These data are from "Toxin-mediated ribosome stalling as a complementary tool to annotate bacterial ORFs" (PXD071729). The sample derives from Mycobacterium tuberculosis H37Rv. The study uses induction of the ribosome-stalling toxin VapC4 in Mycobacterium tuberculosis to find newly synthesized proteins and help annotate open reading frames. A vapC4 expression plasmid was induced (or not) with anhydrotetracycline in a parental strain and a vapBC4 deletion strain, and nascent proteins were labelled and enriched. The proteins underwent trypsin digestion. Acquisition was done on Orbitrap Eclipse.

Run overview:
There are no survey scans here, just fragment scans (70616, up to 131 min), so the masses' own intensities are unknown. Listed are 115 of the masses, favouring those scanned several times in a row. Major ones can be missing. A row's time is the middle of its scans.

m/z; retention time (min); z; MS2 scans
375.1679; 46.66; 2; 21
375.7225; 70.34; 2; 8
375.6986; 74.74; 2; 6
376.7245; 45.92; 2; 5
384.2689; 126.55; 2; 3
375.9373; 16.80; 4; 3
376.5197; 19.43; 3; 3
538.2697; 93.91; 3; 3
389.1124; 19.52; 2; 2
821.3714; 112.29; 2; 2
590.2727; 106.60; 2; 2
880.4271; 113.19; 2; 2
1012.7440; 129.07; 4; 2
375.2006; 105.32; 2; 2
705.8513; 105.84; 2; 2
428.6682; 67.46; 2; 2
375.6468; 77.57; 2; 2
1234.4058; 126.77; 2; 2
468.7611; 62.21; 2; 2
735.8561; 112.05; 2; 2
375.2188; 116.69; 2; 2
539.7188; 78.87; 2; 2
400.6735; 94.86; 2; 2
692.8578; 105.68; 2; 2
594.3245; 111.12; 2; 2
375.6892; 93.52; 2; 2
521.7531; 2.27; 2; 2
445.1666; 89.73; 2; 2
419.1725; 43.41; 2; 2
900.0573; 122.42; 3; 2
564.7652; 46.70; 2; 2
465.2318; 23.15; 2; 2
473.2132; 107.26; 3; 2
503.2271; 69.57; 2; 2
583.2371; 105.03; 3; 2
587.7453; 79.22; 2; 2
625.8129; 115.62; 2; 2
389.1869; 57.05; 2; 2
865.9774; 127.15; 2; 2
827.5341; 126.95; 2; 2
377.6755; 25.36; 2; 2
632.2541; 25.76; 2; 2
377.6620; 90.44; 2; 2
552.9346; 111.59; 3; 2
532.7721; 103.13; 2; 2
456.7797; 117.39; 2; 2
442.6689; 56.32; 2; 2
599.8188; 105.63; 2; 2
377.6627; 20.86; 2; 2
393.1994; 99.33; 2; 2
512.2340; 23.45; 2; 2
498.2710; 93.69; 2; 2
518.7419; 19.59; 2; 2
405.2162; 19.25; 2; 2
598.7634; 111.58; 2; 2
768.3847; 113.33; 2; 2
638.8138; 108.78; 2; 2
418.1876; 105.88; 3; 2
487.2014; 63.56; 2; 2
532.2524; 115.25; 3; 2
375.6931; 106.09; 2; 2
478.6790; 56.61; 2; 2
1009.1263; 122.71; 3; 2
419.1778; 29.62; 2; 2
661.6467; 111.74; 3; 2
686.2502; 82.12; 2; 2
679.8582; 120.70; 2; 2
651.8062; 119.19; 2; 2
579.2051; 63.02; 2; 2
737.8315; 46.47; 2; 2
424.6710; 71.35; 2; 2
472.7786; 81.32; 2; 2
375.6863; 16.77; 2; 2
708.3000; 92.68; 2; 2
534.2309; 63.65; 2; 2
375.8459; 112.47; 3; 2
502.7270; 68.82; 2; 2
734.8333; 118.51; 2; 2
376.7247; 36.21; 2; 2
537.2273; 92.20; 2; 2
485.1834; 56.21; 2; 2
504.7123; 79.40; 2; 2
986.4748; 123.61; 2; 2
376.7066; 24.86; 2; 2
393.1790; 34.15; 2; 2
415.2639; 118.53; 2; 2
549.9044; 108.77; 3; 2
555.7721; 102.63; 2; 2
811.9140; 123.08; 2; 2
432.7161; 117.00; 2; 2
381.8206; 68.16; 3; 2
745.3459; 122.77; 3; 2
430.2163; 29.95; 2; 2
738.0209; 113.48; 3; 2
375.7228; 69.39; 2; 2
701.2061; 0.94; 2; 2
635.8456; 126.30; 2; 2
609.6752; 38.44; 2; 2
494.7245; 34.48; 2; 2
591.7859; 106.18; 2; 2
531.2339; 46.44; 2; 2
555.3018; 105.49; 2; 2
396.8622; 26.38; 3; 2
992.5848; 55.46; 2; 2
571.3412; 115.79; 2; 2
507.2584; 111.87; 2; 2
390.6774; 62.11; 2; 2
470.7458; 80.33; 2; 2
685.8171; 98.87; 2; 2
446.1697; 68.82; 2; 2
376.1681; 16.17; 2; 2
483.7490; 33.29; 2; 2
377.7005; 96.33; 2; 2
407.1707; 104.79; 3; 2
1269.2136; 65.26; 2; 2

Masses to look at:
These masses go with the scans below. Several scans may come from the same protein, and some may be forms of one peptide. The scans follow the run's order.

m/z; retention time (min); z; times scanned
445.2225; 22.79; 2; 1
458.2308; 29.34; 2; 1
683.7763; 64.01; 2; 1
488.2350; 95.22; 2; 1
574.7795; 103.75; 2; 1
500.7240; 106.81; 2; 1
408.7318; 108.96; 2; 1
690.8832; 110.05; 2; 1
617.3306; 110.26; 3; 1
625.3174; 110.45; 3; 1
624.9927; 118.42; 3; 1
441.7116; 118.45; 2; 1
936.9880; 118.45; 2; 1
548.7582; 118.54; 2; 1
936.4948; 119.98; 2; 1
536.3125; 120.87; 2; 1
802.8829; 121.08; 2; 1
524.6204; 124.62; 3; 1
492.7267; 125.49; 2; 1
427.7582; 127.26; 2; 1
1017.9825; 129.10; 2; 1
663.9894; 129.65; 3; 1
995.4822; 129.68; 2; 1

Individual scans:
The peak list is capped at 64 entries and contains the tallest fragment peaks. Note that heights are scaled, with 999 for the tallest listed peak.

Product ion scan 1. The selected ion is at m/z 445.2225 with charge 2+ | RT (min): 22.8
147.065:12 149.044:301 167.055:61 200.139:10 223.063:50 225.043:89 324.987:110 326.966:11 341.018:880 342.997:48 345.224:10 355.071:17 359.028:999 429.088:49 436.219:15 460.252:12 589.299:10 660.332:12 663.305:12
Matches:
  QTAEDAVR 0.90
Ion assignments:
147.065 12 unassigned
149.044 301 unassigned
167.055 61 unassigned
200.139 10 unassigned
223.063 50 unassigned
225.043 89 unassigned
324.987 110 unassigned
326.966 11 unassigned
341.018 880 unassigned
342.997 48 unassigned
345.224 10 y3
355.071 17 unassigned
359.028 999 unassigned
429.088 49 unassigned
436.219 15 parent-H2O 2+
460.252 12 y4
589.299 10 y5
660.332 12 y6
663.305 12 unassigned

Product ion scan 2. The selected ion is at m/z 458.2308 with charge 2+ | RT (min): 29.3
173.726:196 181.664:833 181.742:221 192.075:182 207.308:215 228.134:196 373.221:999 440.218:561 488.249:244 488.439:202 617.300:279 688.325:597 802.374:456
Matches:
  LNAEDPTR 0.99
Ion assignments:
173.726 196 unassigned
181.664 833 unassigned
181.742 221 unassigned
192.075 182 unassigned
207.308 215 unassigned
228.134 196 b2
373.221 999 y3
440.218 561 unassigned
488.249 244 y4
488.439 202 unassigned
617.300 279 y5
688.325 597 y6
802.374 456 y7

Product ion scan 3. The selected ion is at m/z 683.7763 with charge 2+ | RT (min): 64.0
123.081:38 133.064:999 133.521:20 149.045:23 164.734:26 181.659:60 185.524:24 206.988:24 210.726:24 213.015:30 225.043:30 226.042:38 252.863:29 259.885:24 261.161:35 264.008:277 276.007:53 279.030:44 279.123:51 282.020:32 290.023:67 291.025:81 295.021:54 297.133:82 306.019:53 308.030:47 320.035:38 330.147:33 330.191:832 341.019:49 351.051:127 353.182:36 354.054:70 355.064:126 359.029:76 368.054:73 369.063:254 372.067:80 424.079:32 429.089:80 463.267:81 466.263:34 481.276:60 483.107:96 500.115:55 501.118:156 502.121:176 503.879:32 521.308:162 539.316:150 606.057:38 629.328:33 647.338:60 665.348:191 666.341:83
Matches: not identified

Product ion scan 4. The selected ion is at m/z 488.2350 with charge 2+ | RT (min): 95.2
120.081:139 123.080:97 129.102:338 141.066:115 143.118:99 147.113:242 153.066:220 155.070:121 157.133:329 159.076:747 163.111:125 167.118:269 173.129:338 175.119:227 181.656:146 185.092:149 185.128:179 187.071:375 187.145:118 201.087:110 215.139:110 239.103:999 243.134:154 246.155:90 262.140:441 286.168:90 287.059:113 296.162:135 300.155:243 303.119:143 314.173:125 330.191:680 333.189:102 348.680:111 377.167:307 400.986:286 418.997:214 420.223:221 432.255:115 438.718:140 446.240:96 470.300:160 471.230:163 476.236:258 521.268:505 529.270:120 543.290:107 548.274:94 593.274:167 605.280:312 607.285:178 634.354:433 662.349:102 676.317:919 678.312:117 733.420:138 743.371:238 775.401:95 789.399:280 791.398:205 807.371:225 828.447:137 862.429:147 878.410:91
Matches:
  DALAEVDDK 0.99
Ion assignments:
120.081 139 unassigned
123.080 97 unassigned
129.102 338 y1-H2O
141.066 115 unassigned
143.118 99 unassigned
147.113 242 y1
153.066 220 unassigned
155.070 121 unassigned
157.133 329 unassigned
159.076 747 a2
163.111 125 unassigned
167.118 269 unassigned
173.129 338 unassigned
175.119 227 unassigned
181.656 146 unassigned
185.092 149 unassigned
185.128 179 unassigned
187.071 375 b2
187.145 118 unassigned
201.087 110 unassigned
215.139 110 unassigned
239.103 999 unassigned
243.134 154 unassigned
246.155 90 unassigned
262.140 441 y2
286.168 90 unassigned
287.059 113 unassigned
296.162 135 int(LAE-H2O)
300.155 243 b3
303.119 143 unassigned
314.173 125 int(LAE)
330.191 680 unassigned
333.189 102 unassigned
348.680 111 unassigned
377.167 307 y3
400.986 286 unassigned
418.997 214 unassigned
420.223 221 unassigned
432.255 115 unassigned
438.718 140 unassigned
446.240 96 unassigned
470.300 160 unassigned
471.230 163 unassigned
476.236 258 y4
521.268 505 unassigned
529.270 120 unassigned
543.290 107 unassigned
548.274 94 unassigned
593.274 167 unassigned
605.280 312 y5
607.285 178 unassigned
634.354 433 unassigned
662.349 102 unassigned
676.317 919 y6
678.312 117 unassigned
733.420 138 unassigned
743.371 238 unassigned
775.401 95 unassigned
789.399 280 y7
791.398 205 unassigned
807.371 225 unassigned
828.447 137 unassigned
862.429 147 unassigned
878.410 91 unassigned

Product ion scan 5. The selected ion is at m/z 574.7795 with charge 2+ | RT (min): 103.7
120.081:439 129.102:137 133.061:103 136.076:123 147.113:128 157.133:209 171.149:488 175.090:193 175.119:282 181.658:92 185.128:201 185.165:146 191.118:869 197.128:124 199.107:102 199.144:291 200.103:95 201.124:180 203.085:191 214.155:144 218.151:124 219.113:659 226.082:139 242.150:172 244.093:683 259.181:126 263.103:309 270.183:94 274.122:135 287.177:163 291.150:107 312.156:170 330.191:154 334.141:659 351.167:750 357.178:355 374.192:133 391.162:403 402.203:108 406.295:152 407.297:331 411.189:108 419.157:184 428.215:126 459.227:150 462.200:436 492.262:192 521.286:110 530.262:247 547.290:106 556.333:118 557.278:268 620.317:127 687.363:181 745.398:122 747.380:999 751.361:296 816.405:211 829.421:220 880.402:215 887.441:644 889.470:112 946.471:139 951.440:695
Matches:
  MAAQPEFAQR 0.98
Ion assignments:
120.081 439 Imm-F
129.102 137 unassigned
133.061 103 unassigned
136.076 123 unassigned
147.113 128 unassigned
157.133 209 unassigned
171.149 488 unassigned
175.090 193 a2
175.119 282 y1
181.658 92 unassigned
185.128 201 unassigned
185.165 146 unassigned
191.118 869 unassigned
197.128 124 unassigned
199.107 102 unassigned
199.144 291 unassigned
200.103 95 unassigned
201.124 180 unassigned
203.085 191 b2
214.155 144 unassigned
218.151 124 unassigned
219.113 659 unassigned
226.082 139 unassigned
242.150 172 unassigned
244.093 683 unassigned
259.181 126 unassigned
263.103 309 unassigned
270.183 94 unassigned
274.122 135 b3
287.177 163 unassigned
291.150 107 unassigned
312.156 170 unassigned
330.191 154 unassigned
334.141 659 unassigned
351.167 750 unassigned
357.178 355 unassigned
374.192 133 y6 2+
391.162 403 unassigned
402.203 108 unassigned
406.295 152 unassigned
407.297 331 unassigned
411.189 108 unassigned
419.157 184 unassigned
428.215 126 unassigned
459.227 150 unassigned
462.200 436 unassigned
492.262 192 unassigned
521.286 110 y4
530.262 247 unassigned
547.290 106 unassigned
556.333 118 unassigned
557.278 268 unassigned
620.317 127 unassigned
687.363 181 unassigned
745.398 122 unassigned
747.380 999 y6
751.361 296 unassigned
816.405 211 unassigned
829.421 220 unassigned
880.402 215 unassigned
887.441 644 unassigned
889.470 112 unassigned
946.471 139 y8
951.440 695 unassigned
Probable co-eluting peptide: VVAEMQAVM[+15.9949]R, 2+, precursor 575.29. Ions: 199.144 is b2 | 270.183 is b3 | 492.262 is y4 | 530.262 is b5 | 620.317 is y5 | 751.361 is y6 | 880.402 is y7 | 951.440 is y8

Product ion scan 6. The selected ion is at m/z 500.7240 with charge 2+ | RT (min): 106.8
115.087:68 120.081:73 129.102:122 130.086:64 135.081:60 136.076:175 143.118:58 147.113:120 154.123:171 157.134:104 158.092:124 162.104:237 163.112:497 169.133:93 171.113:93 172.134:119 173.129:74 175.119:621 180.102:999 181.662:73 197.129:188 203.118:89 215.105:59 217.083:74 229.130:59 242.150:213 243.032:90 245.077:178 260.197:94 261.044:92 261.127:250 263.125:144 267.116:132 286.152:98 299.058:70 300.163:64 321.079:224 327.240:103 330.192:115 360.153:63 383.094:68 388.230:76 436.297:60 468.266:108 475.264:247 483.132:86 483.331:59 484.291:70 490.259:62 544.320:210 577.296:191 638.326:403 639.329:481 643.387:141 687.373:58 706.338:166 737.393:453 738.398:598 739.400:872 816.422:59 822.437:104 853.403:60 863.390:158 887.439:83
Matches:
  M[+15.9949]FESLSDR 0.90
Ion assignments:
115.087 68 unassigned
120.081 73 Imm-F
129.102 122 unassigned
130.086 64 unassigned
135.081 60 unassigned
136.076 175 unassigned
143.118 58 unassigned
147.113 120 unassigned
154.123 171 unassigned
157.134 104 unassigned
158.092 124 y1-NH3
162.104 237 unassigned
163.112 497 unassigned
169.133 93 unassigned
171.113 93 unassigned
172.134 119 unassigned
173.129 74 unassigned
175.119 621 y1
180.102 999 unassigned
181.662 73 unassigned
197.129 188 unassigned
203.118 89 unassigned
215.105 59 unassigned
217.083 74 unassigned
229.130 59 unassigned
242.150 213 unassigned
243.032 90 unassigned
245.077 178 unassigned
260.197 94 unassigned
261.044 92 unassigned
261.127 250 unassigned
263.125 144 unassigned
267.116 132 a2
286.152 98 unassigned
299.058 70 unassigned
300.163 64 unassigned
321.079 224 unassigned
327.240 103 unassigned
330.192 115 unassigned
360.153 63 y3-NH3
383.094 68 unassigned
388.230 76 unassigned
436.297 60 unassigned
468.266 108 unassigned
475.264 247 unassigned
483.132 86 unassigned
483.331 59 unassigned
484.291 70 unassigned
490.259 62 y4
544.320 210 unassigned
577.296 191 y5
638.326 403 unassigned
639.329 481 unassigned
643.387 141 unassigned
687.373 58 unassigned
706.338 166 y6
737.393 453 unassigned
738.398 598 unassigned
739.400 872 unassigned
816.422 59 unassigned
822.437 104 unassigned
853.403 60 y7
863.390 158 unassigned
887.439 83 unassigned
Probable co-eluting peptide: LM[+15.9949]VYSAAAR, 2+, precursor 499.26. Ions: 261.127 is b2 | 388.230 is y4 | 475.264 is y5 | 638.326 is y6 | 737.393 is y7

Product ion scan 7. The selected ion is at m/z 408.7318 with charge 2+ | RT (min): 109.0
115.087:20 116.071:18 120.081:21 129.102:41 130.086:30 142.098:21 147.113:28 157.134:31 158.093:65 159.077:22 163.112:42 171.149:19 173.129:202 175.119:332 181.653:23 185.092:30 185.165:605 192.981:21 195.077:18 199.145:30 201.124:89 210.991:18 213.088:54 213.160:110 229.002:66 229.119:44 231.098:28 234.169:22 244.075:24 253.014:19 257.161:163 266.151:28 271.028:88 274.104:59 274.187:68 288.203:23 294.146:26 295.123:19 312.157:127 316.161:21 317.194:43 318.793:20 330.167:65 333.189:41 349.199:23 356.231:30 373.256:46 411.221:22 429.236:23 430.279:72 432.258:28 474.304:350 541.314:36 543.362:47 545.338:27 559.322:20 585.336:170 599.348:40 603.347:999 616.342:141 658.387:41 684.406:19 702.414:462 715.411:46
Matches:
  TGDLIAAR 0.90
Ion assignments:
115.087 20 unassigned
116.071 18 unassigned
120.081 21 unassigned
129.102 41 unassigned
130.086 30 unassigned
142.098 21 unassigned
147.113 28 unassigned
157.134 31 unassigned
158.093 65 y1-NH3
159.077 22 b2
163.112 42 unassigned
171.149 19 unassigned
173.129 202 unassigned
175.119 332 y1
181.653 23 unassigned
185.092 30 unassigned
185.165 605 unassigned
192.981 21 unassigned
195.077 18 unassigned
199.145 30 unassigned
201.124 89 unassigned
210.991 18 unassigned
213.088 54 unassigned
213.160 110 unassigned
229.002 66 unassigned
229.119 44 unassigned
231.098 28 unassigned
234.169 22 unassigned
244.075 24 unassigned
253.014 19 unassigned
257.161 163 unassigned
266.151 28 unassigned
271.028 88 unassigned
274.104 59 b3
274.187 68 unassigned
288.203 23 unassigned
294.146 26 unassigned
295.123 19 unassigned
312.157 127 unassigned
316.161 21 unassigned
317.194 43 y3
318.793 20 unassigned
330.167 65 unassigned
333.189 41 unassigned
349.199 23 unassigned
356.231 30 unassigned
373.256 46 unassigned
411.221 22 unassigned
429.236 23 unassigned
430.279 72 y4
432.258 28 unassigned
474.304 350 unassigned
541.314 36 unassigned
543.362 47 y5
545.338 27 unassigned
559.322 20 unassigned
585.336 170 unassigned
599.348 40 unassigned
603.347 999 unassigned
616.342 141 unassigned
658.387 41 y6
684.406 19 unassigned
702.414 462 unassigned
715.411 46 y7
Probable co-eluting peptide: IVETVVR, 2+, precursor 408.25. Ions: 213.160 is b2 | 274.187 is y2 | 373.256 is y3 | 474.304 is y4 | 603.347 is y5 | 702.414 is y6

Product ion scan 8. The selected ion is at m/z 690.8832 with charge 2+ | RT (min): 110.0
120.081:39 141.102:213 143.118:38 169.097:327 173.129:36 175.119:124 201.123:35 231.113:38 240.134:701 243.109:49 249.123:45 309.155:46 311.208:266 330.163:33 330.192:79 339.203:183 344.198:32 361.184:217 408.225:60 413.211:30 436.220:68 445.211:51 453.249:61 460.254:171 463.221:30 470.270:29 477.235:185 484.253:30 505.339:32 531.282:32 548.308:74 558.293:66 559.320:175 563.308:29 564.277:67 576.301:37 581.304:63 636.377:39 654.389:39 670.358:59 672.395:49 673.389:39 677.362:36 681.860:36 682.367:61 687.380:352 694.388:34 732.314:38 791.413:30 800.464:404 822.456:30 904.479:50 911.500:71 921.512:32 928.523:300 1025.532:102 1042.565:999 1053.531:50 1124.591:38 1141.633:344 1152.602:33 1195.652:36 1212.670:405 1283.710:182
Matches:
  PAAVNQLQVVGER 0.99
Ion assignments:
120.081 39 unassigned
141.102 213 a2
143.118 38 unassigned
169.097 327 b2
173.129 36 unassigned
175.119 124 y1
201.123 35 unassigned
231.113 38 unassigned
240.134 701 b3
243.109 49 int(NQ)
249.123 45 unassigned
309.155 46 unassigned
311.208 266 a4
330.163 33 unassigned
330.192 79 unassigned
339.203 183 b4
344.198 32 unassigned
361.184 217 y3
408.225 60 unassigned
413.211 30 unassigned
436.220 68 b5-NH3
445.211 51 unassigned
453.249 61 b5
460.254 171 y4
463.221 30 unassigned
470.270 29 unassigned
477.235 185 unassigned
484.253 30 int(NQLQ)
505.339 32 unassigned
531.282 32 unassigned
548.308 74 unassigned
558.293 66 unassigned
559.320 175 y5
563.308 29 unassigned
564.277 67 b6-NH3
576.301 37 unassigned
581.304 63 b6
636.377 39 unassigned
654.389 39 unassigned
670.358 59 y6-NH3
672.395 49 unassigned
673.389 39 unassigned
677.362 36 b7-NH3
681.860 36 unassigned
682.367 61 parent-NH3 2+
687.380 352 y6
694.388 34 b7
732.314 38 unassigned
791.413 30 unassigned
800.464 404 y7
822.456 30 b8
904.479 50 unassigned
911.500 71 y8-NH3
921.512 32 b9
928.523 300 y8
1025.532 102 y9-NH3
1042.565 999 y9
1053.531 50 unassigned
1124.591 38 unassigned
1141.633 344 y10
1152.602 33 unassigned
1195.652 36 y11-NH3
1212.670 405 y11
1283.710 182 y12

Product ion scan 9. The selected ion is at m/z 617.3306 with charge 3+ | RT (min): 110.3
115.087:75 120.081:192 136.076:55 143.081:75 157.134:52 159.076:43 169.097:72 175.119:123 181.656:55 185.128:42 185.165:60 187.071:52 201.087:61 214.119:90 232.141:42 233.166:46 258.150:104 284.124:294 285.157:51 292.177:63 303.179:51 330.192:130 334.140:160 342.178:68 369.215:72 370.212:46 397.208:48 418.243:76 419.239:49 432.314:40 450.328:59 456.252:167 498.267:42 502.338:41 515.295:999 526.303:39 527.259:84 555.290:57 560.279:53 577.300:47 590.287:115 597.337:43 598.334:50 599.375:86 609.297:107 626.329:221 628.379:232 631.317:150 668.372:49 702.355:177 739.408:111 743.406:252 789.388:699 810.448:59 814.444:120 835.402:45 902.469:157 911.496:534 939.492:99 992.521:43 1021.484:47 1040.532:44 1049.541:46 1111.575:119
Matches:
  AAAAGGQVIAEPADIPSVGR 0.99
Ion assignments:
115.087 75 a2
120.081 192 unassigned
136.076 55 unassigned
143.081 75 b2
157.134 52 int(IA-CO)
159.076 43 unassigned
169.097 72 int(PA)
175.119 123 y1
181.656 55 unassigned
185.128 42 int(IA)
185.165 60 unassigned
187.071 52 unassigned
201.087 61 int(AE)
214.119 90 b3
232.141 42 y2
233.166 46 unassigned
258.150 104 y5 2+
284.124 294 int(PAD)
285.157 51 b4
292.177 63 unassigned
303.179 51 unassigned
330.192 130 unassigned
334.140 160 unassigned
342.178 68 b5
369.215 72 unassigned
370.212 46 unassigned
397.208 48 int(PADI)
418.243 76 y4
419.239 49 unassigned
432.314 40 unassigned
450.328 59 unassigned
456.252 167 y9 2+
498.267 42 y5-NH3
502.338 41 unassigned
515.295 999 y5
526.303 39 unassigned
527.259 84 b7
555.290 57 unassigned
560.279 53 unassigned
577.300 47 unassigned
590.287 115 unassigned
597.337 43 unassigned
598.334 50 a8
599.375 86 unassigned
609.297 107 b8-NH3
626.329 221 b8
628.379 232 y6
631.317 150 unassigned
668.372 49 unassigned
702.355 177 unassigned
739.408 111 b9
743.406 252 y7
789.388 699 unassigned
810.448 59 b10
814.444 120 y8
835.402 45 unassigned
902.469 157 unassigned
911.496 534 y9
939.492 99 b11
992.521 43 unassigned
1021.484 47 unassigned
1040.532 44 y10
1049.541 46 unassigned
1111.575 119 y11
Probable co-eluting peptide: GEFISAAQEAGR, 2+, precursor 618.31. Ions: 187.071 is b2 | 303.179 is y3 | 334.140 is b3 | 560.279 is y5 | 631.317 is y6 | 702.355 is y7 | 789.388 is y8 | 902.469 is y9 | 1049.541 is y10

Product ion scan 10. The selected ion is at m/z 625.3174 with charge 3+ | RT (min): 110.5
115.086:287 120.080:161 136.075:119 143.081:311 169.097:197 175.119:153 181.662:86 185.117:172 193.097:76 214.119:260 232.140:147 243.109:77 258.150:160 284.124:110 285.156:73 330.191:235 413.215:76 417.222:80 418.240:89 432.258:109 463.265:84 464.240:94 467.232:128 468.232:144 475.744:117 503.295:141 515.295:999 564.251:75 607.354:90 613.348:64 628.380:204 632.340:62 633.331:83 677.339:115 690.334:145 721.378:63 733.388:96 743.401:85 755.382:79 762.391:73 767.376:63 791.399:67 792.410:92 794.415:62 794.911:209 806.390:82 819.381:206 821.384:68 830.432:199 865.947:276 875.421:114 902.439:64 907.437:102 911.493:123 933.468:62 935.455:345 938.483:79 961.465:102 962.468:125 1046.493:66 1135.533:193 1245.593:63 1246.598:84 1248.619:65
Relative to scan 9, the neutral mass is about 23.96 Da heavier. The peaks in common include that scan's b3, b4, y1, y2, y4, y5, y5 2+ and y6. Shifted by that mass, divided by the ion's charge: that scan's y9 to 935.455, y9 2+ to 468.232, y11 to 1135.533.
Matches:
  AAAAGGQVIAEPADIPSVGR with an aluminium ion in place of three protons (+23.958 Da); the site is not settled 0.90
Ion assignments:
115.086 287 a2
120.080 161 unassigned
136.075 119 unassigned
143.081 311 b2
169.097 197 int(PA)
175.119 153 y1
181.662 86 unassigned
185.117 172 unassigned
193.097 76 unassigned
214.119 260 b3
232.140 147 y2
243.109 77 int(GGQ)
258.150 160 y5 2+
284.124 110 unassigned
285.156 73 b4
330.191 235 unassigned
413.215 76 unassigned
417.222 80 unassigned
418.240 89 y4
432.258 109 unassigned
463.265 84 unassigned
464.240 94 unassigned
467.232 128 unassigned
468.232 144 y9 2+
475.744 117 unassigned
503.295 141 unassigned
515.295 999 y5
564.251 75 unassigned
607.354 90 unassigned
613.348 64 unassigned
628.380 204 y6
632.340 62 unassigned
633.331 83 unassigned
677.339 115 unassigned
690.334 145 unassigned
721.378 63 unassigned
733.388 96 unassigned
743.401 85 unassigned
755.382 79 unassigned
762.391 73 unassigned
767.376 63 unassigned
791.399 67 unassigned
792.410 92 unassigned
794.415 62 unassigned
794.911 209 unassigned
806.390 82 unassigned
819.381 206 unassigned
821.384 68 y8-NH3
830.432 199 unassigned
865.947 276 unassigned
875.421 114 unassigned
902.439 64 unassigned
907.437 102 unassigned
911.493 123 unassigned
933.468 62 unassigned
935.455 345 y9
938.483 79 unassigned
961.465 102 unassigned
962.468 125 unassigned
1046.493 66 y10-H2O
1135.533 193 y11
1245.593 63 unassigned
1246.598 84 unassigned
1248.619 65 y12

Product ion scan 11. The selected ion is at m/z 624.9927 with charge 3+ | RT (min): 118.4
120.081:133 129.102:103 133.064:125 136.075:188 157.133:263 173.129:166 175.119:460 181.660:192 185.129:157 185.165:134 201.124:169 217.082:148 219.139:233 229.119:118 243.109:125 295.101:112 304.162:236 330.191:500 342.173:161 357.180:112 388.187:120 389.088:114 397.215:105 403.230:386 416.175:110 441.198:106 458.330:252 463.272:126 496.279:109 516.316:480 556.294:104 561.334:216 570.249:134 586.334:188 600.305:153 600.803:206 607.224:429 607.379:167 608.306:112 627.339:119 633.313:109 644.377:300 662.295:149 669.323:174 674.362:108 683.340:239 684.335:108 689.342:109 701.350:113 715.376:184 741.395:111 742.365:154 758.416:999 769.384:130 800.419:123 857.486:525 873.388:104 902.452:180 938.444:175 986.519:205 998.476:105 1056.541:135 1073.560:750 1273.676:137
Matches:
  IAN[+0.9840]GSGVTVSEVNQLVER 0.95
Ion assignments:
120.081 133 unassigned
129.102 103 unassigned
133.064 125 unassigned
136.075 188 unassigned
157.133 263 a2
173.129 166 int(VT-CO)
175.119 460 y1
181.660 192 unassigned
185.129 157 b2
185.165 134 unassigned
201.124 169 int(VT)
217.082 148 int(SE)
219.139 233 unassigned
229.119 118 int(EV)
243.109 125 int(NQ)
295.101 112 unassigned
304.162 236 y2
330.191 500 unassigned
342.173 161 unassigned
357.180 112 b4
388.187 120 unassigned
389.088 114 unassigned
397.215 105 unassigned
403.230 386 y3
416.175 110 unassigned
441.198 106 unassigned
458.330 252 unassigned
463.272 126 unassigned
496.279 109 unassigned
516.316 480 y4
556.294 104 unassigned
561.334 216 unassigned
570.249 134 unassigned
586.334 188 unassigned
600.305 153 b7
600.803 206 unassigned
607.224 429 unassigned
607.379 167 unassigned
608.306 112 unassigned
627.339 119 y5-NH3
633.313 109 unassigned
644.377 300 y5
662.295 149 unassigned
669.323 174 unassigned
674.362 108 unassigned
683.340 239 b8-H2O
684.335 108 unassigned
689.342 109 unassigned
701.350 113 b8
715.376 184 y13 2+
741.395 111 y6-NH3
742.365 154 unassigned
758.416 999 y6
769.384 130 unassigned
800.419 123 b9
857.486 525 y7
873.388 104 unassigned
902.452 180 unassigned
938.444 175 unassigned
986.519 205 y8
998.476 105 b11-H2O
1056.541 135 y9-NH3
1073.560 750 y9
1273.676 137 y11

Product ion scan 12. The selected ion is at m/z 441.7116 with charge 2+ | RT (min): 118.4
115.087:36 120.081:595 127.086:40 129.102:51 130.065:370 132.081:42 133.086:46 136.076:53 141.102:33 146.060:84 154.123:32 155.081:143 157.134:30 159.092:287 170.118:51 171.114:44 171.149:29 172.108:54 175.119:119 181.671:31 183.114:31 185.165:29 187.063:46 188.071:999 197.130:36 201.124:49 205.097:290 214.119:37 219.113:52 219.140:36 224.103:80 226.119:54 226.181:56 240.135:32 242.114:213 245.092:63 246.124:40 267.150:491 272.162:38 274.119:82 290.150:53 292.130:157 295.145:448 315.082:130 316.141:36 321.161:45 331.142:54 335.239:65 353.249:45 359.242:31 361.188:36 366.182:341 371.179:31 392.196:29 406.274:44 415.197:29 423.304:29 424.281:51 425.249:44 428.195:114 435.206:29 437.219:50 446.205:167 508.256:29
Matches:
  [+42.0106]-M[+15.9949]AKGFDR 0.80
  something else 0.20
Ion assignments:
115.087 36 unassigned
120.081 595 Imm-F
127.086 40 unassigned
129.102 51 unassigned
130.065 370 unassigned
132.081 42 unassigned
133.086 46 unassigned
136.076 53 unassigned
141.102 33 unassigned
146.060 84 unassigned
154.123 32 unassigned
155.081 143 unassigned
157.134 30 unassigned
159.092 287 unassigned
170.118 51 unassigned
171.114 44 unassigned
171.149 29 unassigned
172.108 54 unassigned
175.119 119 y1
181.671 31 unassigned
183.114 31 unassigned
185.165 29 unassigned
187.063 46 unassigned
188.071 999 unassigned
197.130 36 unassigned
201.124 49 unassigned
205.097 290 unassigned
214.119 37 unassigned
219.113 52 unassigned
219.140 36 unassigned
224.103 80 unassigned
226.119 54 unassigned
226.181 56 unassigned
240.135 32 unassigned
242.114 213 unassigned
245.092 63 unassigned
246.124 40 unassigned
267.150 491 unassigned
272.162 38 unassigned
274.119 82 unassigned
290.150 53 y2
292.130 157 unassigned
295.145 448 unassigned
315.082 130 unassigned
316.141 36 unassigned
321.161 45 unassigned
331.142 54 unassigned
335.239 65 unassigned
353.249 45 unassigned
359.242 31 unassigned
361.188 36 a3
366.182 341 unassigned
371.179 31 b3-H2O
392.196 29 unassigned
406.274 44 unassigned
415.197 29 unassigned
423.304 29 unassigned
424.281 51 unassigned
425.249 44 unassigned
428.195 114 b4-H2O
435.206 29 unassigned
437.219 50 y3
446.205 167 b4
508.256 29 unassigned

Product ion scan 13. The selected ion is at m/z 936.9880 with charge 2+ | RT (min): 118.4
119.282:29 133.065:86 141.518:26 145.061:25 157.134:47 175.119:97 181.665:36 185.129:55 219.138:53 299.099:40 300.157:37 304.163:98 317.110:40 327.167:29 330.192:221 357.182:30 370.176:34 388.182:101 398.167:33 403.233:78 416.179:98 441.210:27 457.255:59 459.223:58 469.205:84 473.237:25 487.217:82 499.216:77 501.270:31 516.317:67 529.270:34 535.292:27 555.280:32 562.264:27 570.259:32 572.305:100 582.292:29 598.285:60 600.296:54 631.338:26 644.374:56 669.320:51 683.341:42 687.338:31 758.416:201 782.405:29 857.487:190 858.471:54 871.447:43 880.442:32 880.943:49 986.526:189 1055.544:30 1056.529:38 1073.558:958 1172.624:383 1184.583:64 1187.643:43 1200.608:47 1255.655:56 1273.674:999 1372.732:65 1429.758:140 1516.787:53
Same neutral mass as scan 11, in a different charge state and at about the same time. The peaks in common include scan 11's y3, y4, y5, y6, y7, y8, y9 and y11.
Matches:
  IAN[+0.9840]GSGVTVSEVNQLVER 0.99
Ion assignments:
119.282 29 unassigned
133.065 86 unassigned
141.518 26 unassigned
145.061 25 int(GS)
157.134 47 a2
175.119 97 y1
181.665 36 unassigned
185.129 55 b2
219.138 53 unassigned
299.099 40 unassigned
300.157 37 b3
304.163 98 y2
317.110 40 int(N[+0.9840]GSG)
327.167 29 unassigned
330.192 221 unassigned
357.182 30 b4
370.176 34 unassigned
388.182 101 unassigned
398.167 33 unassigned
403.233 78 y3
416.179 98 unassigned
441.210 27 unassigned
457.255 59 unassigned
459.223 58 unassigned
469.205 84 unassigned
473.237 25 unassigned
487.217 82 unassigned
499.216 77 unassigned
501.270 31 unassigned
516.317 67 y4
529.270 34 unassigned
535.292 27 unassigned
555.280 32 unassigned
562.264 27 unassigned
570.259 32 unassigned
572.305 100 a7
582.292 29 b7-H2O
598.285 60 unassigned
600.296 54 b7
631.338 26 unassigned
644.374 56 y5
669.320 51 unassigned
683.341 42 b8-H2O
687.338 31 unassigned
758.416 201 y6
782.405 29 b9-H2O
857.487 190 y7
858.471 54 unassigned
871.447 43 y17-H2O 2+
880.442 32 y17 2+
880.943 49 y17 2+ 13C
986.526 189 y8
1055.544 30 y9-H2O
1056.529 38 y9-NH3
1073.558 958 y9
1172.624 383 y10
1184.583 64 unassigned
1187.643 43 unassigned
1200.608 47 unassigned
1255.655 56 y11-H2O
1273.674 999 y11
1372.732 65 y12
1429.758 140 y13
1516.787 53 y14

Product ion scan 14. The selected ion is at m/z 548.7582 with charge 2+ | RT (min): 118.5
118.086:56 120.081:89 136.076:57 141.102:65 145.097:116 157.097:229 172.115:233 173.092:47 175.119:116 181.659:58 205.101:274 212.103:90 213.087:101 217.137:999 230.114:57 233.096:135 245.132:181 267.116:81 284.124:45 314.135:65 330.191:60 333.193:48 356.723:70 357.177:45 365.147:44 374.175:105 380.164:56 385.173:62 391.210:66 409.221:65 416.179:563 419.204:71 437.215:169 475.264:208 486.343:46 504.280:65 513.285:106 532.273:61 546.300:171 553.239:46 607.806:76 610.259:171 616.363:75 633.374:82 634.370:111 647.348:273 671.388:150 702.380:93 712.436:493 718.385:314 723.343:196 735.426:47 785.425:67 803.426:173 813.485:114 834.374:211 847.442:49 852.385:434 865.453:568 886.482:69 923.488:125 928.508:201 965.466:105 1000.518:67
Matches:
  MIEIGHPGGGE 0.99
Ion assignments:
118.086 56 unassigned
120.081 89 unassigned
136.076 57 unassigned
141.102 65 unassigned
145.097 116 unassigned
157.097 229 unassigned
172.115 233 unassigned
173.092 47 unassigned
175.119 116 unassigned
181.659 58 unassigned
205.101 274 unassigned
212.103 90 int(PGG)
213.087 101 unassigned
217.137 999 a2
230.114 57 unassigned
233.096 135 unassigned
245.132 181 b2
267.116 81 unassigned
284.124 45 unassigned
314.135 65 unassigned
330.191 60 unassigned
333.193 48 unassigned
356.723 70 unassigned
357.177 45 unassigned
365.147 44 unassigned
374.175 105 b3
380.164 56 unassigned
385.173 62 unassigned
391.210 66 unassigned
409.221 65 unassigned
416.179 563 y5
419.204 71 unassigned
437.215 169 int(EIGH)
475.264 208 unassigned
486.343 46 unassigned
504.280 65 unassigned
513.285 106 unassigned
532.273 61 unassigned
546.300 171 unassigned
553.239 46 y6
607.806 76 unassigned
610.259 171 y7
616.363 75 unassigned
633.374 82 unassigned
634.370 111 unassigned
647.348 273 unassigned
671.388 150 unassigned
702.380 93 unassigned
712.436 493 unassigned
718.385 314 unassigned
723.343 196 y8
735.426 47 unassigned
785.425 67 unassigned
803.426 173 unassigned
813.485 114 unassigned
834.374 211 y9-H2O
847.442 49 unassigned
852.385 434 y9
865.453 568 unassigned
886.482 69 unassigned
923.488 125 unassigned
928.508 201 unassigned
965.466 105 y10
1000.518 67 unassigned
Probable co-eluting peptide: APDTPEVVLR, 2+, precursor 548.80. Ions: 175.119 is y1 | 284.124 is b3 | 385.173 is b4 | 486.343 is y4 | 712.436 is y6 | 813.485 is y7 | 928.508 is y8

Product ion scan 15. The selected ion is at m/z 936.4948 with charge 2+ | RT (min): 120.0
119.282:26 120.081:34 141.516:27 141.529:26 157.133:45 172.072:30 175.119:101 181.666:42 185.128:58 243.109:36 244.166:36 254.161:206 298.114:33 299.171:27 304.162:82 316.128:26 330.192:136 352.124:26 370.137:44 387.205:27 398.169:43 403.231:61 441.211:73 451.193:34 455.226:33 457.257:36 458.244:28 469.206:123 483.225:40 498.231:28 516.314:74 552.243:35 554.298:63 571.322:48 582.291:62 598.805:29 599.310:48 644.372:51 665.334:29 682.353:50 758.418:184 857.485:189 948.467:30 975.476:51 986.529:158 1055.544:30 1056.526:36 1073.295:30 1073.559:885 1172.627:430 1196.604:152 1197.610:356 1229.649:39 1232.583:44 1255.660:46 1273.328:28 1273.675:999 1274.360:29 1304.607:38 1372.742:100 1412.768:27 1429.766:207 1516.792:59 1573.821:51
Relative to scan 11, this peptide measures about 0.98 Da lighter. Recurring here: scan 11's y3, y4, y5, y6, y7, y8, y9 and y11. Moved by the same mass: scan 11's b7 to 599.310.
Matches:
  IANGSGVTVSEVNQLVER 0.99
Ion assignments:
119.282 26 unassigned
120.081 34 unassigned
141.516 27 unassigned
141.529 26 unassigned
157.133 45 a2
172.072 30 int(NG)
175.119 101 y1
181.666 42 unassigned
185.128 58 b2
243.109 36 int(NQ)
244.166 36 unassigned
254.161 206 unassigned
298.114 33 unassigned
299.171 27 b3
304.162 82 y2
316.128 26 int(NGSG)
330.192 136 unassigned
352.124 26 unassigned
370.137 44 unassigned
387.205 27 unassigned
398.169 43 unassigned
403.231 61 y3
441.211 73 unassigned
451.193 34 unassigned
455.226 33 unassigned
457.257 36 unassigned
458.244 28 unassigned
469.206 123 unassigned
483.225 40 b6-NH3
498.231 28 unassigned
516.314 74 y4
552.243 35 unassigned
554.298 63 unassigned
571.322 48 a7
582.291 62 b7-NH3
598.805 29 unassigned
599.310 48 b7
644.372 51 y5
665.334 29 unassigned
682.353 50 b8-H2O
758.418 184 y6
857.485 189 y7
948.467 30 unassigned
975.476 51 unassigned
986.529 158 y8
1055.544 30 y9-H2O
1056.526 36 y9-NH3
1073.295 30 unassigned
1073.559 885 y9
1172.627 430 y10
1196.604 152 unassigned
1197.610 356 unassigned
1229.649 39 unassigned
1232.583 44 unassigned
1255.660 46 y11-H2O
1273.328 28 unassigned
1273.675 999 y11
1274.360 29 unassigned
1304.607 38 unassigned
1372.742 100 y12
1412.768 27 unassigned
1429.766 207 y13
1516.792 59 y14
1573.821 51 y15

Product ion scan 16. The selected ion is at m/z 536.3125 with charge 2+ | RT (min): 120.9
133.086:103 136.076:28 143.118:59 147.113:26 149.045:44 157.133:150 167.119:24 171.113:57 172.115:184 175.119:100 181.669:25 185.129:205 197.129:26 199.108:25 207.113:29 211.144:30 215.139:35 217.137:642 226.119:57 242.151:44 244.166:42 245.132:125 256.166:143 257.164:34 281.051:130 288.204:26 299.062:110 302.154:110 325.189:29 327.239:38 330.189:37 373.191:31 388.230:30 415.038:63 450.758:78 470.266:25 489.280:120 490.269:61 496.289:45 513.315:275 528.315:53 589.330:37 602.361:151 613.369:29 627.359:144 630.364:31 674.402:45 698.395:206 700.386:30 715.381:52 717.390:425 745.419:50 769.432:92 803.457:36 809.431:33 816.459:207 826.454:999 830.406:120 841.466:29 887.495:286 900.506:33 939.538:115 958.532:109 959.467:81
Matches:
  LAAVDITVNR 0.99
Ion assignments:
133.086 103 unassigned
136.076 28 unassigned
143.118 59 unassigned
147.113 26 unassigned
149.045 44 unassigned
157.133 150 a2
167.119 24 b2-H2O
171.113 57 unassigned
172.115 184 unassigned
175.119 100 y1
181.669 25 unassigned
185.129 205 b2
197.129 26 unassigned
199.108 25 unassigned
207.113 29 unassigned
211.144 30 unassigned
215.139 35 unassigned
217.137 642 unassigned
226.119 57 unassigned
242.151 44 int(AAV)
244.166 42 unassigned
245.132 125 unassigned
256.166 143 b3
257.164 34 unassigned
281.051 130 unassigned
288.204 26 unassigned
299.062 110 unassigned
302.154 110 unassigned
325.189 29 unassigned
327.239 38 unassigned
330.189 37 unassigned
373.191 31 unassigned
388.230 30 y3
415.038 63 unassigned
450.758 78 unassigned
470.266 25 b5
489.280 120 y4
490.269 61 unassigned
496.289 45 unassigned
513.315 275 unassigned
528.315 53 unassigned
589.330 37 unassigned
602.361 151 y5
613.369 29 unassigned
627.359 144 unassigned
630.364 31 unassigned
674.402 45 unassigned
698.395 206 unassigned
700.386 30 unassigned
715.381 52 unassigned
717.390 425 y6
745.419 50 unassigned
769.432 92 unassigned
803.457 36 unassigned
809.431 33 unassigned
816.459 207 y7
826.454 999 unassigned
830.406 120 unassigned
841.466 29 unassigned
887.495 286 y8
900.506 33 unassigned
939.538 115 unassigned
958.532 109 y9
959.467 81 unassigned
Probable co-eluting peptide: MLGAANPQLR, 2+, precursor 535.79. Ions: 245.132 is b2 | 288.204 is y2 | 302.154 is b3 | 373.191 is b4 | 513.315 is y4 | 627.359 is y5 | 698.395 is y6 | 769.432 is y7 | 826.454 is y8 | 939.538 is y9

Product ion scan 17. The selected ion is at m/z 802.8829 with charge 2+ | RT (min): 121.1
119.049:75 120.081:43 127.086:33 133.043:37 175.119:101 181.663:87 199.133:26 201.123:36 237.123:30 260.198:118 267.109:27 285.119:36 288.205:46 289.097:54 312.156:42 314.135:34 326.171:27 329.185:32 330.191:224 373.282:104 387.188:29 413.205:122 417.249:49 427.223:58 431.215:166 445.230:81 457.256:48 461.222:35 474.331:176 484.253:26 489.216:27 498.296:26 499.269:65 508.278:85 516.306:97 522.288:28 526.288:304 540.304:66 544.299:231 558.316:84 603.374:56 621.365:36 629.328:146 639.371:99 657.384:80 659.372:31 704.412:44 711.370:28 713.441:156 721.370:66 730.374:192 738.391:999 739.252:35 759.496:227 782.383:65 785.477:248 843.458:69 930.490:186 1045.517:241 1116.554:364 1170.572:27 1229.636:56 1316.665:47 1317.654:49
Matches:
  AGC[+57.0215]SLADSITPDELR 0.99
Ion assignments:
119.049 75 unassigned
120.081 43 unassigned
127.086 33 unassigned
133.043 37 Imm-C(cam)
175.119 101 y1
181.663 87 unassigned
199.133 26 unassigned
201.123 36 unassigned
237.123 30 unassigned
260.198 118 unassigned
267.109 27 unassigned
285.119 36 unassigned
288.205 46 y2
289.097 54 b3
312.156 42 unassigned
314.135 34 int(TPD)
326.171 27 unassigned
329.185 32 unassigned
330.191 224 unassigned
373.282 104 unassigned
387.188 29 int(SLAD)
413.205 122 unassigned
417.249 49 y3
427.223 58 unassigned
431.215 166 unassigned
445.230 81 unassigned
457.256 48 unassigned
461.222 35 a5
474.331 176 unassigned
484.253 26 unassigned
489.216 27 b5
498.296 26 unassigned
499.269 65 unassigned
508.278 85 unassigned
516.306 97 unassigned
522.288 28 unassigned
526.288 304 unassigned
540.304 66 unassigned
544.299 231 unassigned
558.316 84 unassigned
603.374 56 unassigned
621.365 36 unassigned
629.328 146 y5
639.371 99 unassigned
657.384 80 unassigned
659.372 31 unassigned
704.412 44 unassigned
711.370 28 unassigned
713.441 156 unassigned
721.370 66 unassigned
730.374 192 y6
738.391 999 unassigned
739.252 35 unassigned
759.496 227 unassigned
782.383 65 unassigned
785.477 248 unassigned
843.458 69 y7
930.490 186 y8
1045.517 241 y9
1116.554 364 y10
1170.572 27 unassigned
1229.636 56 y11
1316.665 47 y12
1317.654 49 unassigned

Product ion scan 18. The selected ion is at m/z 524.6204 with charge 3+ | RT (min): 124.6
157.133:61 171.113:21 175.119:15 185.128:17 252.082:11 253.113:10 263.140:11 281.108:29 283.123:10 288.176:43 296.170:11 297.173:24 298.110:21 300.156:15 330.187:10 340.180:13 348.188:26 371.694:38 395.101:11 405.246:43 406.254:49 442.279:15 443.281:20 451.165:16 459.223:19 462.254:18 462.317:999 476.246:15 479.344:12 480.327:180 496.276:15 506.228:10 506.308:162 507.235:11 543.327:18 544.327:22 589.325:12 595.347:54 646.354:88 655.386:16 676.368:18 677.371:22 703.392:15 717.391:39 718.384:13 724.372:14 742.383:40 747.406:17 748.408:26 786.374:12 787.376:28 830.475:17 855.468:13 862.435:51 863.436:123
Matches:
  TPPTVVM[+15.9949]LAGLQGSGK 0.90
Ion assignments:
157.133 61 unassigned
171.113 21 a2
175.119 15 unassigned
185.128 17 unassigned
252.082 11 unassigned
253.113 10 unassigned
263.140 11 unassigned
281.108 29 unassigned
283.123 10 unassigned
288.176 43 unassigned
296.170 11 unassigned
297.173 24 unassigned
298.110 21 unassigned
300.156 15 unassigned
330.187 10 unassigned
340.180 13 unassigned
348.188 26 y4
371.694 38 unassigned
395.101 11 unassigned
405.246 43 unassigned
406.254 49 unassigned
442.279 15 unassigned
443.281 20 unassigned
451.165 16 unassigned
459.223 19 y5-NH3
462.254 18 unassigned
462.317 999 unassigned
476.246 15 y5
479.344 12 unassigned
480.327 180 unassigned
496.276 15 b5
506.228 10 unassigned
506.308 162 unassigned
507.235 11 unassigned
543.327 18 unassigned
544.327 22 unassigned
589.325 12 y6
595.347 54 b6
646.354 88 y7
655.386 16 unassigned
676.368 18 unassigned
677.371 22 unassigned
703.392 15 unassigned
717.391 39 y8
718.384 13 unassigned
724.372 14 b7-H2O
742.383 40 b7
747.406 17 unassigned
748.408 26 unassigned
786.374 12 unassigned
787.376 28 unassigned
830.475 17 y9
855.468 13 b8
862.435 51 unassigned
863.436 123 unassigned

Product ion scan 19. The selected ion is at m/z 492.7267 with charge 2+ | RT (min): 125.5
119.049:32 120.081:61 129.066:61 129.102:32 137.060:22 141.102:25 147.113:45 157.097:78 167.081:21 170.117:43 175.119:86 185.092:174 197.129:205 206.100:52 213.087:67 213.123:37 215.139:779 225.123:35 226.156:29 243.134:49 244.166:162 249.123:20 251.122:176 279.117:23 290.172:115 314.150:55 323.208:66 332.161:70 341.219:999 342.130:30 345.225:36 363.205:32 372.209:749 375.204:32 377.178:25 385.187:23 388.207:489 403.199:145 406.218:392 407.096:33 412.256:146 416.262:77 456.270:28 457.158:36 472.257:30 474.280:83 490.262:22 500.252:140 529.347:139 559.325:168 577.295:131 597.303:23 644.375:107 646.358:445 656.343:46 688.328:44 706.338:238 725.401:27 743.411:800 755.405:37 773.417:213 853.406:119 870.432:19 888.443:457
Against scan 6, the neutral mass is about 15.99 Da lighter. The peaks in common include scan 6's y1, y4, y5, y6 and y7.
Matches:
  MFESLSDR 0.90
Ion assignments:
119.049 32 unassigned
120.081 61 Imm-F
129.066 61 unassigned
129.102 32 unassigned
137.060 22 unassigned
141.102 25 unassigned
147.113 45 unassigned
157.097 78 unassigned
167.081 21 unassigned
170.117 43 unassigned
175.119 86 y1
185.092 174 unassigned
197.129 205 unassigned
206.100 52 unassigned
213.087 67 unassigned
213.123 37 unassigned
215.139 779 unassigned
225.123 35 unassigned
226.156 29 unassigned
243.134 49 unassigned
244.166 162 unassigned
249.123 20 unassigned
251.122 176 a2
279.117 23 b2
290.172 115 unassigned
314.150 55 unassigned
323.208 66 unassigned
332.161 70 unassigned
341.219 999 unassigned
342.130 30 unassigned
345.225 36 unassigned
363.205 32 unassigned
372.209 749 unassigned
375.204 32 unassigned
377.178 25 y3
385.187 23 unassigned
388.207 489 unassigned
403.199 145 unassigned
406.218 392 unassigned
407.096 33 unassigned
412.256 146 unassigned
416.262 77 unassigned
456.270 28 unassigned
457.158 36 unassigned
472.257 30 y4-H2O
474.280 83 unassigned
490.262 22 y4
500.252 140 unassigned
529.347 139 unassigned
559.325 168 unassigned
577.295 131 y5
597.303 23 unassigned
644.375 107 unassigned
646.358 445 unassigned
656.343 46 unassigned
688.328 44 y6-H2O
706.338 238 y6
725.401 27 unassigned
743.411 800 unassigned
755.405 37 unassigned
773.417 213 unassigned
853.406 119 y7
870.432 19 unassigned
888.443 457 unassigned
Probable co-eluting peptide: EIPSFAPPK, 2+, precursor 493.27. Ions: 147.113 is y1 | 243.134 is b2 | 244.166 is y2 | 341.219 is y3 | 412.256 is y4 | 559.325 is y5 | 646.358 is y6 | 743.411 is y7

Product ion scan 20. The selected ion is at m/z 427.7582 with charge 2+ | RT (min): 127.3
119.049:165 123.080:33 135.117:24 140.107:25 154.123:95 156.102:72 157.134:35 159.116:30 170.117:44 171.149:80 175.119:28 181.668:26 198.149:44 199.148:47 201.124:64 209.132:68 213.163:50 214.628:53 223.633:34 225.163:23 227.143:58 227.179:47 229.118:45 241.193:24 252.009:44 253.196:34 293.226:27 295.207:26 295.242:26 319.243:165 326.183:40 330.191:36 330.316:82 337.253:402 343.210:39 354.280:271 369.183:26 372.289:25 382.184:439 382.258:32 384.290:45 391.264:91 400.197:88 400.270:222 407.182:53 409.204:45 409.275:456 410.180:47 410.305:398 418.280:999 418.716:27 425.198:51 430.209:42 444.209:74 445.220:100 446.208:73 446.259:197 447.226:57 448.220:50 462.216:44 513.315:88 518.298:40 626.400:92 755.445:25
Matches:
  VEIGLPAR 0.90
Ion assignments:
119.049 165 unassigned
123.080 33 unassigned
135.117 24 unassigned
140.107 25 unassigned
154.123 95 unassigned
156.102 72 unassigned
157.134 35 unassigned
159.116 30 unassigned
170.117 44 unassigned
171.149 80 unassigned
175.119 28 y1
181.668 26 unassigned
198.149 44 unassigned
199.148 47 unassigned
201.124 64 a2
209.132 68 unassigned
213.163 50 unassigned
214.628 53 unassigned
223.633 34 unassigned
225.163 23 unassigned
227.143 58 unassigned
227.179 47 unassigned
229.118 45 b2
241.193 24 unassigned
252.009 44 unassigned
253.196 34 unassigned
293.226 27 unassigned
295.207 26 unassigned
295.242 26 unassigned
319.243 165 unassigned
326.183 40 y3-NH3
330.191 36 unassigned
330.316 82 unassigned
337.253 402 unassigned
343.210 39 y3
354.280 271 unassigned
369.183 26 unassigned
372.289 25 unassigned
382.184 439 unassigned
382.258 32 unassigned
384.290 45 unassigned
391.264 91 unassigned
400.197 88 unassigned
400.270 222 unassigned
407.182 53 unassigned
409.204 45 unassigned
409.275 456 unassigned
410.180 47 unassigned
410.305 398 unassigned
418.280 999 unassigned
418.716 27 unassigned
425.198 51 unassigned
430.209 42 unassigned
444.209 74 unassigned
445.220 100 unassigned
446.208 73 unassigned
446.259 197 unassigned
447.226 57 unassigned
448.220 50 unassigned
462.216 44 unassigned
513.315 88 y5
518.298 40 unassigned
626.400 92 y6
755.445 25 y7

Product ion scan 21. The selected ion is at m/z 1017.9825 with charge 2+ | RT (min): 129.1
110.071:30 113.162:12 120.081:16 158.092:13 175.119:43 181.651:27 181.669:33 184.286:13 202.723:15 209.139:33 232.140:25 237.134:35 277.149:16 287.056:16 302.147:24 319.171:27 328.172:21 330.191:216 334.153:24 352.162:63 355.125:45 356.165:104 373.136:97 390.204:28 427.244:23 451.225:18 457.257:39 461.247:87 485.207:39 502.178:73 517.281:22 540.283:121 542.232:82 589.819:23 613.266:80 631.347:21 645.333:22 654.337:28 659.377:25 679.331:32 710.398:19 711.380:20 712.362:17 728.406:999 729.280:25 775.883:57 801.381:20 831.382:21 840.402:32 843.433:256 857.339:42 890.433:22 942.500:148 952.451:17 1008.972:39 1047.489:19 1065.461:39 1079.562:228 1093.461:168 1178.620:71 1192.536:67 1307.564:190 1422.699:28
Matches:
  C[+39.9949]LVEGADEVHVDPGIAASGR 0.70
  something else 0.30
Ion assignments:
110.071 30 Imm-H
113.162 12 unassigned
120.081 16 unassigned
158.092 13 y1-NH3
175.119 43 y1
181.651 27 unassigned
181.669 33 unassigned
184.286 13 unassigned
202.723 15 unassigned
209.139 33 int(VH-CO)
232.140 25 y2
237.134 35 int(VH)
277.149 16 unassigned
287.056 16 unassigned
302.147 24 y3-NH3
319.171 27 y3
328.172 21 a3
330.191 216 unassigned
334.153 24 unassigned
352.162 63 int(HVD)
355.125 45 unassigned
356.165 104 b3
373.136 97 int(EGAD)
390.204 28 unassigned
427.244 23 unassigned
451.225 18 unassigned
457.257 39 unassigned
461.247 87 y5
485.207 39 b4
502.178 73 unassigned
517.281 22 unassigned
540.283 121 y11 2+
542.232 82 b5
589.819 23 y12 2+
613.266 80 b6
631.347 21 y7
645.333 22 y13-H2O 2+
654.337 28 y13 2+
659.377 25 unassigned
679.331 32 unassigned
710.398 19 y8-H2O
711.380 20 y8-NH3
712.362 17 unassigned
728.406 999 y8
729.280 25 unassigned
775.883 57 y16 2+
801.381 20 unassigned
831.382 21 unassigned
840.402 32 y17 2+
843.433 256 y9
857.339 42 b8
890.433 22 unassigned
942.500 148 y10
952.451 17 unassigned
1008.972 39 parent-H2O 2+
1047.489 19 unassigned
1065.461 39 a10
1079.562 228 y11
1093.461 168 b10
1178.620 71 y12
1192.536 67 b11
1307.564 190 b12
1422.699 28 y14

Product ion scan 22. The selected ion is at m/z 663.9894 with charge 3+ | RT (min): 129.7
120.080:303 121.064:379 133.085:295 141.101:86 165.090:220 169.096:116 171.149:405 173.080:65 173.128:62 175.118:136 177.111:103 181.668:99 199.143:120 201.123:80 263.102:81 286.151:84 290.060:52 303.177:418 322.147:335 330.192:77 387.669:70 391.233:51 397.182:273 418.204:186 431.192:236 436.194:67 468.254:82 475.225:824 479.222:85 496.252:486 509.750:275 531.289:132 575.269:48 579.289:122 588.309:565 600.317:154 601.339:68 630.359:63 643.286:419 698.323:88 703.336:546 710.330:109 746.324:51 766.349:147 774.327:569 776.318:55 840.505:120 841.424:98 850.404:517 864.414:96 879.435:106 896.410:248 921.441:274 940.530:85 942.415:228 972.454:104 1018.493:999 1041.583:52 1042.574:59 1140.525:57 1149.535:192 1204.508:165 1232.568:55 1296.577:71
Matches:
  VVPGGGQVM[+15.9949]MPAFDIGDAGR 0.99
Ion assignments:
120.080 303 Imm-F
121.064 379 unassigned
133.085 295 unassigned
141.101 86 int(PA-CO)
165.090 220 unassigned
169.096 116 int(PA)
171.149 405 a2
173.080 65 unassigned
173.128 62 unassigned
175.118 136 y1
177.111 103 unassigned
181.668 99 unassigned
199.143 120 b2
201.123 80 unassigned
263.102 81 int(FD)
286.151 84 y3-NH3
290.060 52 unassigned
303.177 418 y3
322.147 335 unassigned
330.192 77 unassigned
387.669 70 unassigned
391.233 51 unassigned
397.182 273 int(PGGGQ)
418.204 186 y4
431.192 236 int(PAFD)
436.194 67 unassigned
468.254 82 unassigned
475.225 824 y5
479.222 85 unassigned
496.252 486 int(PGGGQV)
509.750 275 y10 2+
531.289 132 unassigned
575.269 48 y11 2+
579.289 122 unassigned
588.309 565 y6
600.317 154 unassigned
601.339 68 unassigned
630.359 63 unassigned
643.286 419 unassigned
698.323 88 y13 2+
703.336 546 y7
710.330 109 unassigned
746.324 51 unassigned
766.349 147 unassigned
774.327 569 unassigned
776.318 55 unassigned
840.505 120 unassigned
841.424 98 b9
850.404 517 y8
864.414 96 y18-CH4SO 2+
879.435 106 unassigned
896.410 248 y18 2+
921.441 274 y9
940.530 85 unassigned
942.415 228 unassigned
972.454 104 b10
1018.493 999 y10
1041.583 52 unassigned
1042.574 59 unassigned
1140.525 57 unassigned
1149.535 192 y11
1204.508 165 unassigned
1232.568 55 y12-CH4SO
1296.577 71 y12

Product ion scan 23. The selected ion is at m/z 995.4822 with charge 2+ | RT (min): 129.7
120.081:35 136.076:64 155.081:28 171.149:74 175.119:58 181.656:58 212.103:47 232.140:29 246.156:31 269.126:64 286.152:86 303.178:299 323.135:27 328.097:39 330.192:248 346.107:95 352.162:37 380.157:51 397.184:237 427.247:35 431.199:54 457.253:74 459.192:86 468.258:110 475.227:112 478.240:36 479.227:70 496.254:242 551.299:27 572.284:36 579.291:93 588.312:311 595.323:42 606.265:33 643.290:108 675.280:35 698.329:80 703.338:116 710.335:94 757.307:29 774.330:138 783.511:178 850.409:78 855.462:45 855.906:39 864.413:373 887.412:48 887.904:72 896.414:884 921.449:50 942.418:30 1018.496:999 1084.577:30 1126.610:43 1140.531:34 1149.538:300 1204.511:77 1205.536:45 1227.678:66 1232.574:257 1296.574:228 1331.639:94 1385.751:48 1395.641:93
The same neutral mass as scan 22, in a different charge state and at about the same time. Shared peaks include that scan's y7, y8, y9, y10, y11, y12, y13 2+ and y18 2+.
Matches:
  VVPGGGQVM[+15.9949]MPAFDIGDAGR 0.99
Ion assignments:
120.081 35 Imm-F
136.076 64 unassigned
155.081 28 int(PG)
171.149 74 a2
175.119 58 y1
181.656 58 unassigned
212.103 47 int(PGG)
232.140 29 y2
246.156 31 unassigned
269.126 64 int(PGGG)
286.152 86 y3-NH3
303.178 299 y3
323.135 27 unassigned
328.097 39 unassigned
330.192 248 unassigned
346.107 95 unassigned
352.162 37 unassigned
380.157 51 unassigned
397.184 237 int(PGGGQ)
427.247 35 unassigned
431.199 54 unassigned
457.253 74 unassigned
459.192 86 unassigned
468.258 110 unassigned
475.227 112 y5
478.240 36 unassigned
479.227 70 unassigned
496.254 242 int(PGGGQV)
551.299 27 unassigned
572.284 36 unassigned
579.291 93 unassigned
588.312 311 y6
595.323 42 b7
606.265 33 unassigned
643.290 108 unassigned
675.280 35 unassigned
698.329 80 y13 2+
703.338 116 y7
710.335 94 unassigned
757.307 29 unassigned
774.330 138 unassigned
783.511 178 unassigned
850.409 78 y8
855.462 45 unassigned
855.906 39 unassigned
864.413 373 y18-CH4SO 2+
887.412 48 y18-H2O 2+
887.904 72 y18-NH3 2+
896.414 884 y18 2+
921.449 50 y9
942.418 30 unassigned
1018.496 999 y10
1084.577 30 unassigned
1126.610 43 unassigned
1140.531 34 unassigned
1149.538 300 y11
1204.511 77 unassigned
1205.536 45 unassigned
1227.678 66 unassigned
1232.574 257 y12-CH4SO
1296.574 228 y12
1331.639 94 y13-CH4SO
1385.751 48 unassigned
1395.641 93 y13

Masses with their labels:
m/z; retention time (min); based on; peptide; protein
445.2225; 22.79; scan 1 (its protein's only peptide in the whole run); QTAEDAVR; pncA (rests on one peptide)
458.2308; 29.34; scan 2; LNAEDPTR; sdaA
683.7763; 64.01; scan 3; no label; -
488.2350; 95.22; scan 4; DALAEVDDK; ffh
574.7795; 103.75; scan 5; MAAQPEFAQR; sdaA
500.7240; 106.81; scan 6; M[+15.9949]FESLSDR; ffh
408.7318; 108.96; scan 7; TGDLIAAR; Rv2345
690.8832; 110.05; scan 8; PAAVNQLQVVGER; ffh
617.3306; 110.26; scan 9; AAAAGGQVIAEPADIPSVGR; cfp32
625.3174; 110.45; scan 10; AAAAGGQVIAEPADIPSVGR, carrying an aluminium ion in place of three protons (+23.958 Da) at an undetermined site; cfp32
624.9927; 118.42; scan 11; IAN[+0.9840]GSGVTVSEVNQLVER; ffh
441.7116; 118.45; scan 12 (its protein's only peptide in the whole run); [+42.0106]-M[+15.9949]AKGFDR (uncertain); Uncharacterized protein (A0AB73YCS4), if the peptide is right (rests on one peptide)
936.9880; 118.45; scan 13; IAN[+0.9840]GSGVTVSEVNQLVER; ffh
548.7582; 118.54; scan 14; MIEIGHPGGGE; nadA
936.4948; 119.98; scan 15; IANGSGVTVSEVNQLVER; ffh
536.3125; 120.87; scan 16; LAAVDITVNR; sdaA
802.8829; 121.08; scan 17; AGC[+57.0215]SLADSITPDELR; nadA
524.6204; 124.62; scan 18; TPPTVVM[+15.9949]LAGLQGSGK; ffh
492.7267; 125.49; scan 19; MFESLSDR; ffh
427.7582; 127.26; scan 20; VEIGLPAR; Possible alanine rich transferase (O33282)
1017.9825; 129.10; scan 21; C[+39.9949]LVEGADEVHVDPGIAASGR (uncertain); nadA, if the peptide is right
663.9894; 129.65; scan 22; VVPGGGQVM[+15.9949]MPAFDIGDAGR; cfp32
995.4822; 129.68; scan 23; VVPGGGQVM[+15.9949]MPAFDIGDAGR; cfp32

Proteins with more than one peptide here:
- Scans 2, 5 and 16: 3 peptides of Serine hydroxymethyltransferase (sdaA, A0A655HRF4). These scans cover residues 277-286, 341-350 and 675-682 of its 888 residues.
- Scans 4, 6, 8, 11, 13, 15, 18 and 19: 5 peptides of Signal recognition particle protein (ffh, P9WGD7). These scans cover residues 1-8, 98-113, 141-153, 367-375 and 406-423 of its 525 residues.
- Scans 9, 10, 22 and 23: 2 peptides of Putative glyoxylase CFP32 (cfp32, P9WIR3). These scans cover residues 93-112 and 221-240 of its 261 residues.
- Scans 14 and 17: 2 peptides of Quinolinate synthase (nadA, P9WJK1). These scans cover residues 112-126 and 339-349 of its 349 residues. Scan 21 may belong here too.